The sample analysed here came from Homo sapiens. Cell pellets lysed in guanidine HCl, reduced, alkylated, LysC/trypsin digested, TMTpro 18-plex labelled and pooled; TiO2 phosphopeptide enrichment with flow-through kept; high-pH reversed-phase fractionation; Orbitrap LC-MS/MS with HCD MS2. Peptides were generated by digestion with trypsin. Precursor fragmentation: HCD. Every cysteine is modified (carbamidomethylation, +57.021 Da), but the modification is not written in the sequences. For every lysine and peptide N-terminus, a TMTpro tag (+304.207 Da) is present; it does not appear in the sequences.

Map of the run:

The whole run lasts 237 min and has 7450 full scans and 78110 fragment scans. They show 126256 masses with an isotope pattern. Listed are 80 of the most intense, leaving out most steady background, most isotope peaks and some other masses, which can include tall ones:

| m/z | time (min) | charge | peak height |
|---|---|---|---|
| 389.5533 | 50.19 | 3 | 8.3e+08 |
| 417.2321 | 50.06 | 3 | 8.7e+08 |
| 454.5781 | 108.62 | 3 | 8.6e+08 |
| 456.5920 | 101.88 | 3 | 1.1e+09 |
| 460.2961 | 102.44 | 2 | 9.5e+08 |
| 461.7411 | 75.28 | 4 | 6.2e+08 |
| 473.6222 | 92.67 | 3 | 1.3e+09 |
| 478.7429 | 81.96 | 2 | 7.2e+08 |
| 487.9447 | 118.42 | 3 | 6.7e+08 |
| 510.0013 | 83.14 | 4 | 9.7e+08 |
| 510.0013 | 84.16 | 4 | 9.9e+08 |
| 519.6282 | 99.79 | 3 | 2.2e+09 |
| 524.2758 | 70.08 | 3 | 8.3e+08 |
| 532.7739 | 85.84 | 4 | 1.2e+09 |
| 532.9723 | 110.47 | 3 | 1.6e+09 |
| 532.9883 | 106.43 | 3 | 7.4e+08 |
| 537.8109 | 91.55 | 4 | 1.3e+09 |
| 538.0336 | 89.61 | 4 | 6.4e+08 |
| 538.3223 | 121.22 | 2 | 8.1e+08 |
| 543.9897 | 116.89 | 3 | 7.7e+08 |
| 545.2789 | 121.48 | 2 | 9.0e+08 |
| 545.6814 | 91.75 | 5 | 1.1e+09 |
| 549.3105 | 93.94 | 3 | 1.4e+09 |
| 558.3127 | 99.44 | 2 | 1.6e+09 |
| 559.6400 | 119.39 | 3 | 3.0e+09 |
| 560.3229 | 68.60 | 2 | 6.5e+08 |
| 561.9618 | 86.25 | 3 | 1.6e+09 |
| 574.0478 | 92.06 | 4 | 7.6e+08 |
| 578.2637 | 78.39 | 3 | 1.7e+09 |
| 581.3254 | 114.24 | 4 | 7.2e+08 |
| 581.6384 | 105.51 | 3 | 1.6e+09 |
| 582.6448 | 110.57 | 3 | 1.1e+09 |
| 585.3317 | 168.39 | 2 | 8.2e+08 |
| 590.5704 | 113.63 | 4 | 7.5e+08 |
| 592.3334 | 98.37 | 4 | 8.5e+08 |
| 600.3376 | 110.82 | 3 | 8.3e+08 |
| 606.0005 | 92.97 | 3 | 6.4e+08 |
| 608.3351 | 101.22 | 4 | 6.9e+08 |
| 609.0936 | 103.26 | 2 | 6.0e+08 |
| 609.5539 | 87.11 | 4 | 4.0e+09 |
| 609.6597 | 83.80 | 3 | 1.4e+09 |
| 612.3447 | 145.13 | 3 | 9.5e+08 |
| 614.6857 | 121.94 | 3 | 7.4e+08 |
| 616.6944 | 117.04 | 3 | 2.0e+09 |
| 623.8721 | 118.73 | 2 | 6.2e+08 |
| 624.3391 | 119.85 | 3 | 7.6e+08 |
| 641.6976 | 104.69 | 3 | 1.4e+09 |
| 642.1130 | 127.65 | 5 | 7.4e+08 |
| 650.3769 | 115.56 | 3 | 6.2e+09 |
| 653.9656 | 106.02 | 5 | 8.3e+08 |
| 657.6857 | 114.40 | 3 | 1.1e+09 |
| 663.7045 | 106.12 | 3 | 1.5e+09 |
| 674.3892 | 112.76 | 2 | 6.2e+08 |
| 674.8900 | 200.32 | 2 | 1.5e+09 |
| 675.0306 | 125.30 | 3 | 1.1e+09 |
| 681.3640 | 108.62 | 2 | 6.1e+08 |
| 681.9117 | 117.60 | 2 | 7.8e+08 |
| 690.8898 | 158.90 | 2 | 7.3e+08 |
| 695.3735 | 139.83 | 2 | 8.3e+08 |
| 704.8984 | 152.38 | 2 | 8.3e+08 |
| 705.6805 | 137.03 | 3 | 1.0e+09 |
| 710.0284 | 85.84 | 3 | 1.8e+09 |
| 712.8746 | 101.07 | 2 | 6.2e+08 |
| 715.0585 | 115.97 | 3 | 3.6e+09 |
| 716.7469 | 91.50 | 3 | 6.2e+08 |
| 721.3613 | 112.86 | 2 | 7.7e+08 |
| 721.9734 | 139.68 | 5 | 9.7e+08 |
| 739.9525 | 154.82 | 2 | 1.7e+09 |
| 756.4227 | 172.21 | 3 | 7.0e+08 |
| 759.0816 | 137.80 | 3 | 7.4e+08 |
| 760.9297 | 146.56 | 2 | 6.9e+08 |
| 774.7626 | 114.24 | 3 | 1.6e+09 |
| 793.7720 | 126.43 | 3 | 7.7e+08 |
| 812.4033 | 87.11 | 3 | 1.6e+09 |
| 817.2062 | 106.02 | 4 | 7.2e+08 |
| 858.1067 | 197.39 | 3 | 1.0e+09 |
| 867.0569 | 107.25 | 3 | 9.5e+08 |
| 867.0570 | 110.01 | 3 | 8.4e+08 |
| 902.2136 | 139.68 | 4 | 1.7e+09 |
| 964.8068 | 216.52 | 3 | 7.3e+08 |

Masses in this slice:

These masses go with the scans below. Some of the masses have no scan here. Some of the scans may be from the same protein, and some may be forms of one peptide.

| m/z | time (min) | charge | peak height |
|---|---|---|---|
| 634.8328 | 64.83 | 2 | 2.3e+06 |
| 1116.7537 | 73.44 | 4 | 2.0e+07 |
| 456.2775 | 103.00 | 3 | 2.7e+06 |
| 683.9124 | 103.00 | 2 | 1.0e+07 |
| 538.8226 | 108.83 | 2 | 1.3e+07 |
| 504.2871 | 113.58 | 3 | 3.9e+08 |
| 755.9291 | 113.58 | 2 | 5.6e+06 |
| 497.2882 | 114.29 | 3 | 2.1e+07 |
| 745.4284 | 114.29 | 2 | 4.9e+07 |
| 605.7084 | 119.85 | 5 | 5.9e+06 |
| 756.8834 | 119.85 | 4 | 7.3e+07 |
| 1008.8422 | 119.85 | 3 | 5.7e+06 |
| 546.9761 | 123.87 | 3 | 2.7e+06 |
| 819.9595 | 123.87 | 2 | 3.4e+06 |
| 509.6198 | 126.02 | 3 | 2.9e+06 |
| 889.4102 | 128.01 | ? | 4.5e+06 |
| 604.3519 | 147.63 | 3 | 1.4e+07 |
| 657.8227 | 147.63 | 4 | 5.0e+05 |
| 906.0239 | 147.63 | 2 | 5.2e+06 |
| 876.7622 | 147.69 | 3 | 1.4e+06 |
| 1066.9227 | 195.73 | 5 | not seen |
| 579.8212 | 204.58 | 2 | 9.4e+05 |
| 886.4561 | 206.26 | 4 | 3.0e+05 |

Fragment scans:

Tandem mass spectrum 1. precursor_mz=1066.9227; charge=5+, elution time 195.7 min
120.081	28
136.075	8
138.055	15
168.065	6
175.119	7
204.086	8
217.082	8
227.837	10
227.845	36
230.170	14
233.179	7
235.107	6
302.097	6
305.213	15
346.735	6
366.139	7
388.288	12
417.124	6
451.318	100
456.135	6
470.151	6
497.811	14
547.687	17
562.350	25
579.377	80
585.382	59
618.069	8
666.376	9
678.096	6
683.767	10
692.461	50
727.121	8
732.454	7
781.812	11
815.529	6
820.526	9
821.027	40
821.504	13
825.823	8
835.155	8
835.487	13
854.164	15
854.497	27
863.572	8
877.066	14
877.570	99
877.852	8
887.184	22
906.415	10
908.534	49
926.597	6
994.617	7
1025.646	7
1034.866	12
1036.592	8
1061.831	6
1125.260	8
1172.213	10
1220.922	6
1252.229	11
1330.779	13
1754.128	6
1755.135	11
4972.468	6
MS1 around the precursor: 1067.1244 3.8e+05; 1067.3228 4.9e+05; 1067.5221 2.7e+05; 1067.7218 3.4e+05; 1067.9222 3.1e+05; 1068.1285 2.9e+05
Assigned peaks:
| m/z | ion |
|---|---|
| 451.32 | y1 +K |
| 579.38 | y2 +Q |
| 692.46 | y3 +L |
| 346.74 | y3++ |
| 821.50 | y4 +E |
| 908.53 | y5 +S |
| 1036.59 | y6 +Q |
| 994.62 | b4 |
| 497.81 | b4++ |
| 821.03 | b7++ +TLK |
| 547.69 | b7+++ |
| 1754.13 | b8 +L |
| 877.57 | b8++ |
| 585.38 | b8+++ |
| 683.77 | b11+++ +PPT |
| 1172.21 | b13++ +FF |
| 781.81 | b13+++ |
| 1252.23 | b14++ +C |
| 835.16 | b14+++ |
| 854.16 | b15+++ +G |
| 887.18 | b16+++ +V |
| 562.35 | y2-NH3 |
| 217.08 | internal DT |
| 302.10 | internal GED |
| 120.08 | F immonium |
| 305.21 | intact tag |
| 835.49 | b14+++ isotope |
| 854.50 | b15+++ isotope |
| 1755.14 | b8 isotope |
Top hit: AKADTLKLPPTFFCGVCS(+79.97)DTDEDNGNGEDFQSELQK (prob. 60%); or AKADTLKLPPTFFCGVCSDT(+79.97)DEDNGNGEDFQSELQK (prob. 30%)
The site of the modification is ambiguous.
Protein: E3 SUMO-protein ligase RanBP2 (RANBP2, P49792)

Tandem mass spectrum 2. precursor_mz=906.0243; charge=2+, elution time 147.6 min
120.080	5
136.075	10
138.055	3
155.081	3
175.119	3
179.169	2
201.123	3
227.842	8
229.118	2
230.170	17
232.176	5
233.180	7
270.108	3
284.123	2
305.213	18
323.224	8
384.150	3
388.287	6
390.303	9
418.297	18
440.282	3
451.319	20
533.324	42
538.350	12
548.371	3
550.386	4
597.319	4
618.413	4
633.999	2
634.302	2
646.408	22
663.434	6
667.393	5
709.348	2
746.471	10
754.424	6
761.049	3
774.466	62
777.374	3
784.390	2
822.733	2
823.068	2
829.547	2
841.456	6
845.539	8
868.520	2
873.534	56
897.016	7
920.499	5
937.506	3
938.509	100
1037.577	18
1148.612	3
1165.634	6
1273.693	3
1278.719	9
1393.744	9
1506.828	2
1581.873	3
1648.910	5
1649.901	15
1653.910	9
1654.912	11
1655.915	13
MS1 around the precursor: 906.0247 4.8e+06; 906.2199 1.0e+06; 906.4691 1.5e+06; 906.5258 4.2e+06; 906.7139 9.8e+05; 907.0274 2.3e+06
Assigned peaks:
| m/z | ion |
|---|---|
| 451.32 | y1 +K |
| 538.35 | y2 +S |
| 667.39 | y3 +E |
| 754.42 | y4 +S |
| 841.46 | y5 +S |
| 938.51 | y6 +P |
| 1037.58 | y7 +V |
| 1165.63 | y8 +Q |
| 1278.72 | y9 +L |
| 1393.74 | y10 +D |
| 418.30 | b1 +I |
| 533.32 | b2 +D |
| 646.41 | b3 +L |
| 774.47 | b4 +Q |
| 873.53 | b5 +V |
| 1273.69 | b9 |
| 920.50 | y6-H2O |
| 1148.61 | y8-NH3 |
| 390.30 | a1 |
| 618.41 | a3 |
| 746.47 | a4 |
| 845.54 | a5 |
| 897.02 | precursor-H2O++ |
| 201.12 | internal DL-CO |
| 229.12 | internal DL |
| 305.21 | intact tag |
Top hit: IDLQVPSSESK (prob. 99%)
Protein: RNA polymerase-associated protein RTF1 homolog (RTF1, Q92541)

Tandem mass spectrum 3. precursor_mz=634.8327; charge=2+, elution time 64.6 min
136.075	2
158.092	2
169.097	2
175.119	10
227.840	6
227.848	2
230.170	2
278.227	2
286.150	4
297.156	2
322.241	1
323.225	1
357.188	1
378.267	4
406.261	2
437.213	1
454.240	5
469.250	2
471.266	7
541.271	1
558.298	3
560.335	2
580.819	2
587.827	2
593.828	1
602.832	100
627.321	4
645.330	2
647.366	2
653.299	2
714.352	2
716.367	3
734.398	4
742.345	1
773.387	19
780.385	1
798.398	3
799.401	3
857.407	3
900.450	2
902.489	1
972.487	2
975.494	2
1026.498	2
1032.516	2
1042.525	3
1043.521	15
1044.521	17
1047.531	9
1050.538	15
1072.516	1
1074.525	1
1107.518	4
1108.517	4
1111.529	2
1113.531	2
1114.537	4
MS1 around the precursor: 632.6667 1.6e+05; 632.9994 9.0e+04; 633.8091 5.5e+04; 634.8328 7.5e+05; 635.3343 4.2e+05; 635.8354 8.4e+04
Assigned peaks:
| m/z | ion |
|---|---|
| 175.12 | y1 +R |
| 471.27 | y4 +PAQ |
| 558.30 | y5 +S |
| 645.33 | y6 +S |
| 716.37 | y7 +A |
| 406.26 | b1 +T |
| 798.40 | b5 |
| 158.09 | y1-NH3 |
| 286.15 | y2-NH3 |
| 357.19 | y3-NH3 |
| 454.24 | y4-NH3 |
| 541.27 | y5-NH3 |
| 627.32 | y6-H2O |
| 799.40 | y8-CH4SO |
| 560.34 | b3-CH4SO |
| 647.37 | b4-CH4SO |
| 734.40 | b5-CH4SO |
| 780.39 | b5-H2O |
| 902.49 | b7-CH4SO |
| 378.27 | a1 |
| 602.83 | precursor-CH4SO++ |
Top hit: TM(+15.99)ASSPAQR (prob. 99%)
Protein: DNA replication licensing factor MCM2 (MCM2, P49736)

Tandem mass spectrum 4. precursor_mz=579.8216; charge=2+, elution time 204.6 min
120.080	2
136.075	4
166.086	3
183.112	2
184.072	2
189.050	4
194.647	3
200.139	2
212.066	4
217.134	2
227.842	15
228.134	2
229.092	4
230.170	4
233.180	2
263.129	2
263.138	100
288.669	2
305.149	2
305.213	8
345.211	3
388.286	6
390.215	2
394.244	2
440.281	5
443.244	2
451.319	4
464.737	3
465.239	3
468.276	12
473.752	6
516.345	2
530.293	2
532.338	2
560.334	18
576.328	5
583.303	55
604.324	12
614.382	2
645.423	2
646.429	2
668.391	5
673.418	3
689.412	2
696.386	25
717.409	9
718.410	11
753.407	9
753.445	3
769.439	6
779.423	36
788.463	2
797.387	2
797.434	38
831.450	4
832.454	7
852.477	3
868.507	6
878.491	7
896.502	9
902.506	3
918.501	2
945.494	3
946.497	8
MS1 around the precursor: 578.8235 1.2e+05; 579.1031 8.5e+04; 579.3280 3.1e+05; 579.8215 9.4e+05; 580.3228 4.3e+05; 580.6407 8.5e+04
Assigned peaks:
| m/z | ion |
|---|---|
| 166.09 | y1 +F |
| 263.14 | y2 +P |
| 468.28 | b1 +Y |
| 583.30 | b2 +D |
| 696.39 | b3 +L |
| 797.43 | b4 +T |
| 896.50 | b5 +V |
| 779.42 | b4-H2O |
| 878.49 | b5-H2O |
| 440.28 | a1 |
| 668.39 | a3 |
| 769.44 | a4 |
| 868.51 | a5 |
| 120.08 | F immonium |
| 136.08 | Y immonium |
| 305.21 | intact tag |
Top hit: YDLTVPF (prob. 98%)
Protein: Histidine--tRNA ligase, cytoplasmic (HARS1, P12081) (or a close relative)

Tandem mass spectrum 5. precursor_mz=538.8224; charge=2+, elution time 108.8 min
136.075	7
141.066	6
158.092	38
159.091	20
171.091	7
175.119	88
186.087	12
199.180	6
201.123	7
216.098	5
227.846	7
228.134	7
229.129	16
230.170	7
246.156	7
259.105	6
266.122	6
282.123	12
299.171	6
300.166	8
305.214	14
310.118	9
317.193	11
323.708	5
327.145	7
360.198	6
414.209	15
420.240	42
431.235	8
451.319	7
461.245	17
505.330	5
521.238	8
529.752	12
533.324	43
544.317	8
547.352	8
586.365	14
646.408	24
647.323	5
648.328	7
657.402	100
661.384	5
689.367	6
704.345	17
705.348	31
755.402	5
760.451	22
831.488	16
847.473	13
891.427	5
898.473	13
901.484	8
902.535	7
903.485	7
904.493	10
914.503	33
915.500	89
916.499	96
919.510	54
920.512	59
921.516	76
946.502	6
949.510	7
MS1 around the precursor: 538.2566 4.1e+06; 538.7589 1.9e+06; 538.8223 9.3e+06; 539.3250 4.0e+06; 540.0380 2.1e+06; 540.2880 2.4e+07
Assigned peaks:
| m/z | ion |
|---|---|
| 175.12 | y1 +R |
| 246.16 | y2 +A |
| 317.19 | y3 +A |
| 431.24 | y4 +N |
| 544.32 | y5 +I |
| 657.40 | y6 +I |
| 420.24 | b1 +D |
| 533.32 | b2 +I |
| 646.41 | b3 +I |
| 760.45 | b4 +N |
| 831.49 | b5 +A |
| 158.09 | y1-NH3 |
| 229.13 | y2-NH3 |
| 300.17 | y3-NH3 |
| 414.21 | y4-NH3 |
| 505.33 | a2 |
| 299.17 | internal INA |
| 305.21 | intact tag |
Top hit: DIINAAR (prob. 99%)
Protein: Selenocysteine lyase (SCLY, Q96I15)

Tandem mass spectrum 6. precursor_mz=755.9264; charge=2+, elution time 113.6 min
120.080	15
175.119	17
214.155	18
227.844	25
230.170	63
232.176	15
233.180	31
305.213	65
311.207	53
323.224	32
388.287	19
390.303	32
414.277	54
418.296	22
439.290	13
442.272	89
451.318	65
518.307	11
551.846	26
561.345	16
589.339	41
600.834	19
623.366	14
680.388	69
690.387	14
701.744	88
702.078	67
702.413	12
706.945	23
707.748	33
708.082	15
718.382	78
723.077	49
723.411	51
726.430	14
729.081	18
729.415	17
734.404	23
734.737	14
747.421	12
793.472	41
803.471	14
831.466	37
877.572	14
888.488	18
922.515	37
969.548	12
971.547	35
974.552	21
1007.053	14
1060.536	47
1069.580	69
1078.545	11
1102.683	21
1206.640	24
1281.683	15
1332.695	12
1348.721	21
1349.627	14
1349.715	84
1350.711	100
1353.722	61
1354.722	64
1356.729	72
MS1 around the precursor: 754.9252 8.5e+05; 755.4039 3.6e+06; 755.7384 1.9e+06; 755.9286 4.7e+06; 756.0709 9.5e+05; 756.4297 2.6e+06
Assigned peaks:
| m/z | ion |
|---|---|
| 451.32 | y1 +K |
| 623.37 | y3 +GD |
| 680.39 | y4 +G |
| 793.47 | y5 +L |
| 922.52 | y6 +E |
| 1069.58 | y7 +F |
| 442.27 | b1 +H |
| 589.34 | b2 +F |
| 718.38 | b3 +E |
| 831.47 | b4 +L |
| 888.49 | b5 +G |
| 1060.54 | b7 +GD |
| 414.28 | a1 |
| 561.35 | a2 |
| 690.39 | a3 |
| 803.47 | a4 |
| 747.42 | precursor-NH3++ |
| 120.08 | F immonium |
| 305.21 | intact tag |
Top hit: HFELGGDK (prob. 99%)
Protein: Large ribosomal subunit protein eL42 (RPL36A, P83881) (or a close relative)

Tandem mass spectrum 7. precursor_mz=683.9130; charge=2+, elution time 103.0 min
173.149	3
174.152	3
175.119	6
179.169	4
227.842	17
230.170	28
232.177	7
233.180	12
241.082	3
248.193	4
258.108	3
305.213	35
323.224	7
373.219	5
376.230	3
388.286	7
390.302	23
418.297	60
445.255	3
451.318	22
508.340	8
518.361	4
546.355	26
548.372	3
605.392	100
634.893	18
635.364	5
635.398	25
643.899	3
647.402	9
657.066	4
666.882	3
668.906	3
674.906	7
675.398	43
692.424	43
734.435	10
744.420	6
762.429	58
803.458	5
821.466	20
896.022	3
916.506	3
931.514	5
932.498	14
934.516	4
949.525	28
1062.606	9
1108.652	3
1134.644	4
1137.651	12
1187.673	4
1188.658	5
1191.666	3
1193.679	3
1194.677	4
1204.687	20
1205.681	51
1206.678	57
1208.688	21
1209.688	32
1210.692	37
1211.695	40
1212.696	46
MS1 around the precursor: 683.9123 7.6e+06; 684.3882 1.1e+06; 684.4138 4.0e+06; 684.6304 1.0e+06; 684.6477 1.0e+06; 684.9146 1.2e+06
Assigned peaks:
| m/z | ion |
|---|---|
| 451.32 | y1 +K |
| 508.34 | y2 +G |
| 605.39 | y3 +P |
| 692.42 | y4 +S |
| 821.47 | y5 +E |
| 949.53 | y6 +Q |
| 418.30 | b1 +I |
| 546.36 | b2 +Q |
| 675.40 | b3 +E |
| 762.43 | b4 +S |
| 916.51 | b6 +PG |
| 803.46 | y5-H2O |
| 931.51 | y6-H2O |
| 932.50 | y6-NH3 |
| 744.42 | b4-H2O |
| 390.30 | a1 |
| 518.36 | a2 |
| 647.40 | a3 |
| 734.44 | a4 |
| 674.91 | precursor-H2O++ |
| 258.11 | internal QE |
| 305.21 | intact tag |
Top hit: IQESPGK (prob. 99%)
Protein: DNA replication licensing factor MCM2 (MCM2, P49736)

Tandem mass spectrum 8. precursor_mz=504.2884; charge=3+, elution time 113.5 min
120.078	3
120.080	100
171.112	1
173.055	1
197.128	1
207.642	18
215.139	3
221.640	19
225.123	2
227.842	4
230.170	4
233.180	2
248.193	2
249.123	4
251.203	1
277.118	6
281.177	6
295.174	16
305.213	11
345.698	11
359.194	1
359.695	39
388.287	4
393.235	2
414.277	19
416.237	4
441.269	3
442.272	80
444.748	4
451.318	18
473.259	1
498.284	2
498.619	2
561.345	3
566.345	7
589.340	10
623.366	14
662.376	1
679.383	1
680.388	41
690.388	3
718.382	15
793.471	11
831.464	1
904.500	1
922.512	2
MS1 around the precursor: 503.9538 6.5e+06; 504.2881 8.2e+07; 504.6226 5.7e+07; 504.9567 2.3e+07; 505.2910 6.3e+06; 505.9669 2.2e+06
Same neutral mass as scan 6, in a different charge state and at about the same time. The peaks in common include scan 6's b2, b3, b4, y1, y3, y4, y5 and y6.
Assigned peaks:
| m/z | ion |
|---|---|
| 451.32 | y1 +K |
| 566.35 | y2 +D |
| 623.37 | y3 +G |
| 680.39 | y4 +G |
| 793.47 | y5 +L |
| 922.51 | y6 +E |
| 442.27 | b1 +H |
| 221.64 | b1++ |
| 589.34 | b2 +F |
| 295.17 | b2++ |
| 718.38 | b3 +E |
| 359.70 | b3++ |
| 831.46 | b4 +L |
| 416.24 | b4++ |
| 444.75 | b5++ +G |
| 473.26 | b6++ +G |
| 662.38 | y4-H2O |
| 904.50 | y6-H2O |
| 414.28 | a1 |
| 561.35 | a2 |
| 690.39 | a3 |
| 498.28 | precursor-H2O+++ |
| 171.11 | internal LG |
| 173.06 | internal GD |
| 249.12 | internal FE-CO |
| 277.12 | internal FE |
| 120.08 | F immonium |
| 305.21 | intact tag |
| 498.62 | precursor-H2O+++ isotope |
Top hit: HFELGGDK (prob. 99%)
Protein: Large ribosomal subunit protein eL42 (RPL36A, P83881) (or a close relative)

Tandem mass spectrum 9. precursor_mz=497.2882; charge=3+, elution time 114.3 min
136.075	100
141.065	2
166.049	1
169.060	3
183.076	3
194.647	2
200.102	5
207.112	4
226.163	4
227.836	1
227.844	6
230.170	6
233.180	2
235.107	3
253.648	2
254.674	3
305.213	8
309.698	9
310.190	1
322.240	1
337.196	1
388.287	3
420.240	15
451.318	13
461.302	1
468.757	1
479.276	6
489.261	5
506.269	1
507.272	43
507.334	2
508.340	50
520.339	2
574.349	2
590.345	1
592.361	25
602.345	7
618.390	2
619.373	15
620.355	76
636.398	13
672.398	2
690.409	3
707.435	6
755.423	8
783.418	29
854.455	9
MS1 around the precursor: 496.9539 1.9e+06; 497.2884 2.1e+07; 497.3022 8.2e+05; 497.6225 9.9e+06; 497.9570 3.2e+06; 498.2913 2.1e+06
Assigned peaks:
| m/z | ion |
|---|---|
| 451.32 | y1 +K |
| 226.16 | y1++ |
| 508.34 | y2 +G |
| 254.67 | y2++ |
| 636.40 | y3 +Q |
| 707.44 | y4 +A |
| 420.24 | b1 +D |
| 507.27 | b2 +S |
| 620.36 | b3 +L |
| 783.42 | b4 +Y |
| 854.46 | b5 +A |
| 618.39 | y3-H2O |
| 619.37 | y3-NH3 |
| 310.19 | y3-NH3++ |
| 690.41 | y4-NH3 |
| 489.26 | b2-H2O |
| 602.35 | b3-H2O |
| 479.28 | a2 |
| 592.36 | a3 |
| 755.42 | a4 |
| 200.10 | internal AQ |
| 207.11 | internal YA-CO |
| 235.11 | internal YA |
| 136.08 | Y immonium |
| 305.21 | intact tag |
Top hit: DSLYAQGK (prob. 99%)
Protein: Large ribosomal subunit protein eL42 (RPL36A, P83881)

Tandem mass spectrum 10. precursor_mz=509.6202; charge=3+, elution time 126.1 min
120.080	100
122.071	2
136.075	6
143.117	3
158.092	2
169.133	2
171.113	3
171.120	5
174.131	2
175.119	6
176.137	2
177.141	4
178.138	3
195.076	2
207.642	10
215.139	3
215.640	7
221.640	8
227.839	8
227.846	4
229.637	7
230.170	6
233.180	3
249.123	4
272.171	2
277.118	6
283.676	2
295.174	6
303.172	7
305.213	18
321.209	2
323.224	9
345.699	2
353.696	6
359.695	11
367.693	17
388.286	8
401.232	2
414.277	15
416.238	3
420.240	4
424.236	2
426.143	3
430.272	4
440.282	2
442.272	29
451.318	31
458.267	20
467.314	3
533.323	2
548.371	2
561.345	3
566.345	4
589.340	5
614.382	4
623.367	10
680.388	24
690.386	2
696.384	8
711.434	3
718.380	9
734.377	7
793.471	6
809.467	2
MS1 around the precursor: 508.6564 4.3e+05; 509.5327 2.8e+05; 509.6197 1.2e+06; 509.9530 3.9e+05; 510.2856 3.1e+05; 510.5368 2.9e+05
Assigned peaks:
| m/z | ion |
|---|---|
| 451.32 | y1 +K |
| 566.35 | y2 +D |
| 283.68 | y2++ |
| 623.37 | y3 +G |
| 680.39 | y4 +G |
| 793.47 | y5 +L |
| 458.27 | b1 +H(+15.99) |
| 229.64 | b1++ |
| 303.17 | b2++ +F |
| 734.38 | b3 +E |
| 367.69 | b3++ |
| 424.24 | b4++ +L |
| 430.27 | a1 |
| 143.12 | internal LG-CO |
| 171.11 | internal LG |
| 249.12 | internal FE-CO |
| 277.12 | internal FE |
| 120.08 | F immonium |
| 305.21 | intact tag |
Top hit: H(+15.99)FELGGDK (prob. 35%)
Protein: Large ribosomal subunit protein eL42 (RPL36A, P83881) (or a close relative), if the peptide is right

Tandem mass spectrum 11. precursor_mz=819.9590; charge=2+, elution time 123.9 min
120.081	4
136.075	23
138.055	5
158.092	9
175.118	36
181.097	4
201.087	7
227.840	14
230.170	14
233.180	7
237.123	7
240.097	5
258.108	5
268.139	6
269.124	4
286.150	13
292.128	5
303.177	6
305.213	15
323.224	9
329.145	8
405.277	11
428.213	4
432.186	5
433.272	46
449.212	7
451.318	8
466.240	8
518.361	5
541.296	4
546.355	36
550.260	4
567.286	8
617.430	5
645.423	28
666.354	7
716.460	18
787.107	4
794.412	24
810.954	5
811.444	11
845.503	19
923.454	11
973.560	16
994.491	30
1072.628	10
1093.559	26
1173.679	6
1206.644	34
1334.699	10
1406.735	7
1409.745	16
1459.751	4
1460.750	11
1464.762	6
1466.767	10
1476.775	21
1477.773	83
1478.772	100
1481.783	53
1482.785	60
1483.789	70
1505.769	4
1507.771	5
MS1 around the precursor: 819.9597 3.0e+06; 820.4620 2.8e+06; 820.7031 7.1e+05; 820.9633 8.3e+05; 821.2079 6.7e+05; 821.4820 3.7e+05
Assigned peaks:
| m/z | ion |
|---|---|
| 175.12 | y1 +R |
| 303.18 | y2 +Q |
| 466.24 | y3 +Y |
| 567.29 | y4 +T |
| 666.35 | y5 +V |
| 794.41 | y6 +Q |
| 923.45 | y7 +E |
| 994.49 | y8 +A |
| 1093.56 | y9 +V |
| 1206.64 | y10 +L |
| 433.27 | b1 +Q |
| 546.36 | b2 +L |
| 645.42 | b3 +V |
| 716.46 | b4 +A |
| 845.50 | b5 +E |
| 973.56 | b6 +Q |
| 1072.63 | b7 +V |
| 1173.68 | b8 +T |
| 158.09 | y1-NH3 |
| 286.15 | y2-NH3 |
| 449.21 | y3-NH3 |
| 550.26 | y4-NH3 |
| 405.28 | a1 |
| 518.36 | a2 |
| 617.43 | a3 |
| 810.95 | precursor-H2O++ |
| 811.44 | precursor-NH3++ |
| 201.09 | internal AE |
| 240.10 | internal EQ-H2O |
| 258.11 | internal EQ |
| 292.13 | internal YQ |
| 329.15 | internal AEQ |
| 428.21 | internal VAEQ |
| 136.08 | Y immonium |
| 305.21 | intact tag |
Top hit: QLVAEQVTYQR (prob. 99%)
Protein: DNA replication licensing factor MCM2 (MCM2, P49736)

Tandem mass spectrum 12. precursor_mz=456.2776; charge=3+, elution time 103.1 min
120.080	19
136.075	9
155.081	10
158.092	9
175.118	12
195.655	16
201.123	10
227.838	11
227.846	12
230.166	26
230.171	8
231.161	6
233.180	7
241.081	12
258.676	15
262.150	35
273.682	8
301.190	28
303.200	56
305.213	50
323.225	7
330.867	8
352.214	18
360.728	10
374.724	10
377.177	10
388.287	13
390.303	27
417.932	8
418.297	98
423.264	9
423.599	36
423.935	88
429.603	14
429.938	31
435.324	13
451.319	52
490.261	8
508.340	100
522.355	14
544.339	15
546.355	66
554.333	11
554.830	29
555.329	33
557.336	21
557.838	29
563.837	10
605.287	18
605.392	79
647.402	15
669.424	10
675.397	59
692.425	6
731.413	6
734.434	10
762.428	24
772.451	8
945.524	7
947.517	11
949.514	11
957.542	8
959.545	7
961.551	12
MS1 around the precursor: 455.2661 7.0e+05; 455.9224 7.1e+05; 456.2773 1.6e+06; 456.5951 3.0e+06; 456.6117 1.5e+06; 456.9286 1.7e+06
Same neutral mass as scan 7, in a different charge state and at about the same time. Recurring here: scan 7's b1, b2, b3, b4, y1, y2, y3 and y4.
Assigned peaks:
| m/z | ion |
|---|---|
| 451.32 | y1 +K |
| 508.34 | y2 +G |
| 605.39 | y3 +P |
| 303.20 | y3++ |
| 692.43 | y4 +S |
| 418.30 | b1 +I |
| 546.36 | b2 +Q |
| 675.40 | b3 +E |
| 762.43 | b4 +S |
| 390.30 | a1 |
| 647.40 | a3 |
| 734.43 | a4 |
| 155.08 | internal PG |
| 305.21 | intact tag |
Top hit: IQESPGK (prob. 99%)
Protein: DNA replication licensing factor MCM2 (MCM2, P49736)

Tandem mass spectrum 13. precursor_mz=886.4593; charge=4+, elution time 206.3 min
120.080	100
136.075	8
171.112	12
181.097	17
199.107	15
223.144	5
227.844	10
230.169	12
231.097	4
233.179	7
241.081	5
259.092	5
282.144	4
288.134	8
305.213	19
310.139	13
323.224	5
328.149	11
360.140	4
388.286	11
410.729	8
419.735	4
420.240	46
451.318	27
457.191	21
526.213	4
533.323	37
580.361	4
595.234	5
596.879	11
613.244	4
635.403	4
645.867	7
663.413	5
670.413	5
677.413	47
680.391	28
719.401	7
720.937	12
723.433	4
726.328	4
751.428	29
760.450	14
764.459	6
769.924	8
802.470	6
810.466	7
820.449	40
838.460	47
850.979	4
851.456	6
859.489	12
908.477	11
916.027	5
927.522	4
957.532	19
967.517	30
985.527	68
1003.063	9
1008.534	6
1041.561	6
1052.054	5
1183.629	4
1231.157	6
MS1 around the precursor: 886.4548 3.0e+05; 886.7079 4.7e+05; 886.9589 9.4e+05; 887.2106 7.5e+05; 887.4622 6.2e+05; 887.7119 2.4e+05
Assigned peaks:
| m/z | ion |
|---|---|
| 451.32 | y1 +K |
| 580.36 | y2 +E |
| 677.41 | y3 +P |
| 645.87 | y5++ +KT(+79.97) |
| 719.40 | y6++ +F |
| 769.92 | y7++ +T |
| 851.46 | y8++ +Y |
| 908.48 | y9++ +N |
| 1008.53 | y11++ +SI |
| 1052.05 | y12++ +S |
| 760.45 | y4-H3PO4 |
| 596.88 | y5-H3PO4++ |
| 670.41 | y6-H3PO4++ |
| 720.94 | y7-H3PO4++ |
| 802.47 | y8-H3PO4++ |
| 859.49 | y9-H3PO4++ |
| 916.03 | y10-H3PO4++ |
| 1003.06 | y12-H3PO4++ |
| 1231.16 | y16-H3PO4++ |
| 820.45 | b5-NH3 |
| 967.52 | b6-NH3 |
| 171.11 | internal PT-CO |
| 181.10 | internal PT-H2O |
| 199.11 | internal PT |
| 231.10 | internal TE |
| 241.08 | internal EE-H2O |
| 259.09 | internal EE |
| 310.14 | internal PTE-H2O |
| 328.15 | internal PTE |
| 360.14 | internal TEE |
| 457.19 | internal PTEE |
| 120.08 | F immonium |
| 136.08 | Y immonium |
| 305.21 | intact tag |
Top hit: NLFASFPTEESSINYTFKT(+79.97)PEK (prob. 99%)
Protein: E3 SUMO-protein ligase RanBP2 (RANBP2, P49792)

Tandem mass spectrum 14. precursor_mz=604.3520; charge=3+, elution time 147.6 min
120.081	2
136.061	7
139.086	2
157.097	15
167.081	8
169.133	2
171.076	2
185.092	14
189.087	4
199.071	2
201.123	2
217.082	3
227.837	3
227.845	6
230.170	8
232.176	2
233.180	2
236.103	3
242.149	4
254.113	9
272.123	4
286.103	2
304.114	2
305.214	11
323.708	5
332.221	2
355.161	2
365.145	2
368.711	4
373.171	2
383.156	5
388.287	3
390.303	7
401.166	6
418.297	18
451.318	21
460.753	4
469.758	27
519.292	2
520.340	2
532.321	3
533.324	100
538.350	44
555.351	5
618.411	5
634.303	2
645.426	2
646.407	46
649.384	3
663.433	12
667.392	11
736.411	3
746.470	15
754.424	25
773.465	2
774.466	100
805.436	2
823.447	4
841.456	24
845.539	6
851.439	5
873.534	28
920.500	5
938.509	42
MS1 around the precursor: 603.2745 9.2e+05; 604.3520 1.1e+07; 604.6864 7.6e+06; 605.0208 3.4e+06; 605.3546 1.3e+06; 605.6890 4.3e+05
The same neutral mass as scan 2, at another charge and at about the same time. Recurring here: scan 2's b4, b5, y1, y2, y3, y4, y5 and y6.
Assigned peaks:
| m/z | ion |
|---|---|
| 451.32 | y1 +K |
| 538.35 | y2 +S |
| 667.39 | y3 +E |
| 754.42 | y4 +S |
| 841.46 | y5 +S |
| 938.51 | y6 +P |
| 469.76 | y6++ |
| 519.29 | y7++ +V |
| 418.30 | b1 +I |
| 533.32 | b2 +D |
| 646.41 | b3 +L |
| 774.47 | b4 +Q |
| 873.53 | b5 +V |
| 520.34 | y2-H2O |
| 649.38 | y3-H2O |
| 736.41 | y4-H2O |
| 368.71 | y4-H2O++ |
| 823.45 | y5-H2O |
| 920.50 | y6-H2O |
| 460.75 | y6-H2O++ |
| 390.30 | a1 |
| 618.41 | a3 |
| 746.47 | a4 |
| 845.54 | a5 |
| 157.10 | internal PS-CO |
| 167.08 | internal PS-H2O |
| 185.09 | internal PS |
| 189.09 | internal SE-CO |
| 199.07 | internal SE-H2O |
| 217.08 | internal SE |
| 242.15 | internal LQ |
| 254.11 | internal PSS-H2O |
| 272.12 | internal PSS |
| 286.10 | internal SSE-H2O |
| 304.11 | internal SSE |
| 401.17 | internal PSSE |
| 305.21 | intact tag |
Top hit: IDLQVPSSESK (prob. 99%)
Protein: RNA polymerase-associated protein RTF1 homolog (RTF1, Q92541)

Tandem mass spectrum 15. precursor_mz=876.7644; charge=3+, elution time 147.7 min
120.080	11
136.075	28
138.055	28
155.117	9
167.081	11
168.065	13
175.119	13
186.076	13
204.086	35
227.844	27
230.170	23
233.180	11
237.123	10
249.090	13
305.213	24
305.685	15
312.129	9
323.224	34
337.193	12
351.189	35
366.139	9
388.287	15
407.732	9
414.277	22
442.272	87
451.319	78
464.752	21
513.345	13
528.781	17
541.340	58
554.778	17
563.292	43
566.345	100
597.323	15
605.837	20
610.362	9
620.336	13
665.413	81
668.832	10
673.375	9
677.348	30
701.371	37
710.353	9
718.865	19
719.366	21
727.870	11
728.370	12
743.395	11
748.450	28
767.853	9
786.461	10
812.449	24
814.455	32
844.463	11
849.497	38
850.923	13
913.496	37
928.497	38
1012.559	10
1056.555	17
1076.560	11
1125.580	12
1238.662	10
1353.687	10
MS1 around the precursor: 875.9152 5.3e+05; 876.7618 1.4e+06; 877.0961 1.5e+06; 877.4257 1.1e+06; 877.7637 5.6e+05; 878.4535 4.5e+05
Assigned peaks:
| m/z | ion |
|---|---|
| 451.32 | y1 +K |
| 566.35 | y2 +D |
| 665.41 | y3 +V |
| 812.45 | y4 +M(+15.99) |
| 913.50 | y5 +T |
| 1076.56 | y6 +Y |
| 442.27 | b1 +H |
| 541.34 | b2 +V |
| 701.37 | b3 +C |
| 351.19 | b3++ |
| 814.46 | b4 +L |
| 407.73 | b4++ |
| 928.50 | b5 +N |
| 464.75 | b5++ |
| 1056.56 | b6 +Q |
| 528.78 | b6++ |
| 748.45 | y4-CH4SO |
| 849.50 | y5-CH4SO |
| 1012.56 | y6-CH4SO |
| 1125.58 | b7-H3PO4 |
| 563.29 | b7-H3PO4++ |
| 1238.66 | b8-H3PO4 |
| 1353.69 | b9-H3PO4 |
| 677.35 | b9-H3PO4++ |
| 727.87 | b10-H3PO4++ |
| 767.85 | b10-H2O++ |
| 414.28 | a1 |
| 513.35 | a2 |
| 673.38 | a3 |
| 786.46 | a4 |
| 249.09 | internal TM(+15.99) |
| 136.08 | Y immonium |
| 305.21 | intact tag |
| 728.37 | b10-H3PO4++ isotope |
Top hit: HVCLNQS(+79.97)IDTYTM(+15.99)VDK (prob. 99%)
Protein: Zinc finger and BTB domain-containing protein 2 (ZBTB2, Q8N680)

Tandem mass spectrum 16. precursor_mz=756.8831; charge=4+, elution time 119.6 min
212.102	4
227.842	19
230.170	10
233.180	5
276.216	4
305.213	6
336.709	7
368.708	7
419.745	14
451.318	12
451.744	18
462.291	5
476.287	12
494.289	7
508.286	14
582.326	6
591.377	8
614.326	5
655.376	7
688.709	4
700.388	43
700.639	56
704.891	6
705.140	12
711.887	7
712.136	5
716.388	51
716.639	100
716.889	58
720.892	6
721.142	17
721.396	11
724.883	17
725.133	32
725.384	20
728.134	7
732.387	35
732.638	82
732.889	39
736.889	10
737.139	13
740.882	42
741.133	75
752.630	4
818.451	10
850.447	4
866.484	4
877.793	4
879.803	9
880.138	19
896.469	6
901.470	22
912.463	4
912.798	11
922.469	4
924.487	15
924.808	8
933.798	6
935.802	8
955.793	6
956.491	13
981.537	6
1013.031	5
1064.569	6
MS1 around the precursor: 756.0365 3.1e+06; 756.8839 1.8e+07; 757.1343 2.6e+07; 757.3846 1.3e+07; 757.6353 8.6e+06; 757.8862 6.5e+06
Assigned peaks:
| m/z | ion |
|---|---|
| 451.32 | y1 +K |
| 655.38 | y3 +GM(+15.99) |
| 850.45 | y13++ |
| 956.49 | y15++ +PD |
| 1013.03 | y16++ +L |
| 368.71 | b3++ +M(+15.99)QR |
| 591.38 | y3-CH4SO |
| 866.48 | y6-CH4SO |
| 818.45 | y13-CH4SO++ |
| 924.49 | y15-CH4SO++ |
| 451.74 | b5-H3PO4++ |
| 508.29 | b6-H3PO4++ |
| 614.33 | b8-H3PO4++ |
| 732.39 | precursor-H3PO4++++ |
| 740.88 | precursor-CH4SO++++ |
| 752.63 | precursor-NH3++++ |
| 305.21 | intact tag |
| 732.64 | precursor-H3PO4++++ isotope |
| 732.89 | precursor-H3PO4++++ 2nd isotope |
| 741.13 | precursor-CH4SO++++ isotope |
Top hit: M(+15.99)QRPS(+79.97)LPDLSRPNTTSSTGM(+15.99)K (prob. 90%)
Protein: WAS/WASL-interacting protein family member 2 (WIPF2, Q8TF74)

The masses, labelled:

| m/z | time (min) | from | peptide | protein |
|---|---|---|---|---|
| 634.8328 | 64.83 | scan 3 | TM(+15.99)ASSPAQR | MCM2 |
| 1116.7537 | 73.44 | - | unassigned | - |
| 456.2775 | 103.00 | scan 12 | IQESPGK | MCM2 |
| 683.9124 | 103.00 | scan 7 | IQESPGK | MCM2 |
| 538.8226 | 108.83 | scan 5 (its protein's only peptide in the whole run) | DIINAAR | SCLY (rests on one peptide) |
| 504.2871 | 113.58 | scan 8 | HFELGGDK | RPL36A (or a close relative) |
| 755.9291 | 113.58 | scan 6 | HFELGGDK | RPL36A (or a close relative) |
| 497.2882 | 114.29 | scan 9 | DSLYAQGK | RPL36A |
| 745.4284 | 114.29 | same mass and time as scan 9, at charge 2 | DSLYAQGK | RPL36A |
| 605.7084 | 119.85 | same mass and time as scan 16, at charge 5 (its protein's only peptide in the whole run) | M(+15.99)QRPS(+79.97)LPDLSRPNTTSSTGM(+15.99)K | WIPF2 (rests on one peptide) |
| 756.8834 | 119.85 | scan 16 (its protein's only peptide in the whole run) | M(+15.99)QRPS(+79.97)LPDLSRPNTTSSTGM(+15.99)K | WIPF2 (rests on one peptide) |
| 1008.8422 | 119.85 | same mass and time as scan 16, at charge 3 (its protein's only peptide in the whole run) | M(+15.99)QRPS(+79.97)LPDLSRPNTTSSTGM(+15.99)K | WIPF2 (rests on one peptide) |
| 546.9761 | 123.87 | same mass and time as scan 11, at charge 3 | QLVAEQVTYQR | MCM2 |
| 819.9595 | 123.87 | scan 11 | QLVAEQVTYQR | MCM2 |
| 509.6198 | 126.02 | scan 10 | H(+15.99)FELGGDK (only a guess) | RPL36A (or a close relative), if the peptide is right |
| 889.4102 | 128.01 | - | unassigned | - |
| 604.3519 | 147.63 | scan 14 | IDLQVPSSESK | RTF1 |
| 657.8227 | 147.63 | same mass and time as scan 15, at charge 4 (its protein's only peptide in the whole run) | HVCLNQS(+79.97)IDTYTM(+15.99)VDK | ZBTB2 (rests on one peptide) |
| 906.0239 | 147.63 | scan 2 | IDLQVPSSESK | RTF1 |
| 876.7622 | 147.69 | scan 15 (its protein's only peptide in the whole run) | HVCLNQS(+79.97)IDTYTM(+15.99)VDK | ZBTB2 (rests on one peptide) |
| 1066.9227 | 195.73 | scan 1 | AKADTLKLPPTFFCGVCS(+79.97)DTDEDNGNGEDFQSELQK (site uncertain) | RANBP2 |
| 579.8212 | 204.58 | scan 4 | YDLTVPF | HARS1 (or a close relative) |
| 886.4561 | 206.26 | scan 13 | NLFASFPTEESSINYTFKT(+79.97)PEK | RANBP2 |

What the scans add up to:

- Scans 1 and 13: 2 peptides of E3 SUMO-protein ligase RanBP2 (RANBP2, P49792). These scans cover residues 2595-2616 and 2724-2759 of its 3224 residues.
- Scans 3, 7, 11 and 12: 3 peptides of DNA replication licensing factor MCM2 (MCM2, P49736). These scans cover residues 9-17, 378-384 and 838-848 of its 904 residues.
- Scans 6, 8 and 9: 2 peptides of Large ribosomal subunit protein eL42 (RPL36A, P83881). These scans cover residues 31-38 and 90-97 of its 106 residues. 1 of the peptides could also come from a close relative. Scan 10 may belong here too.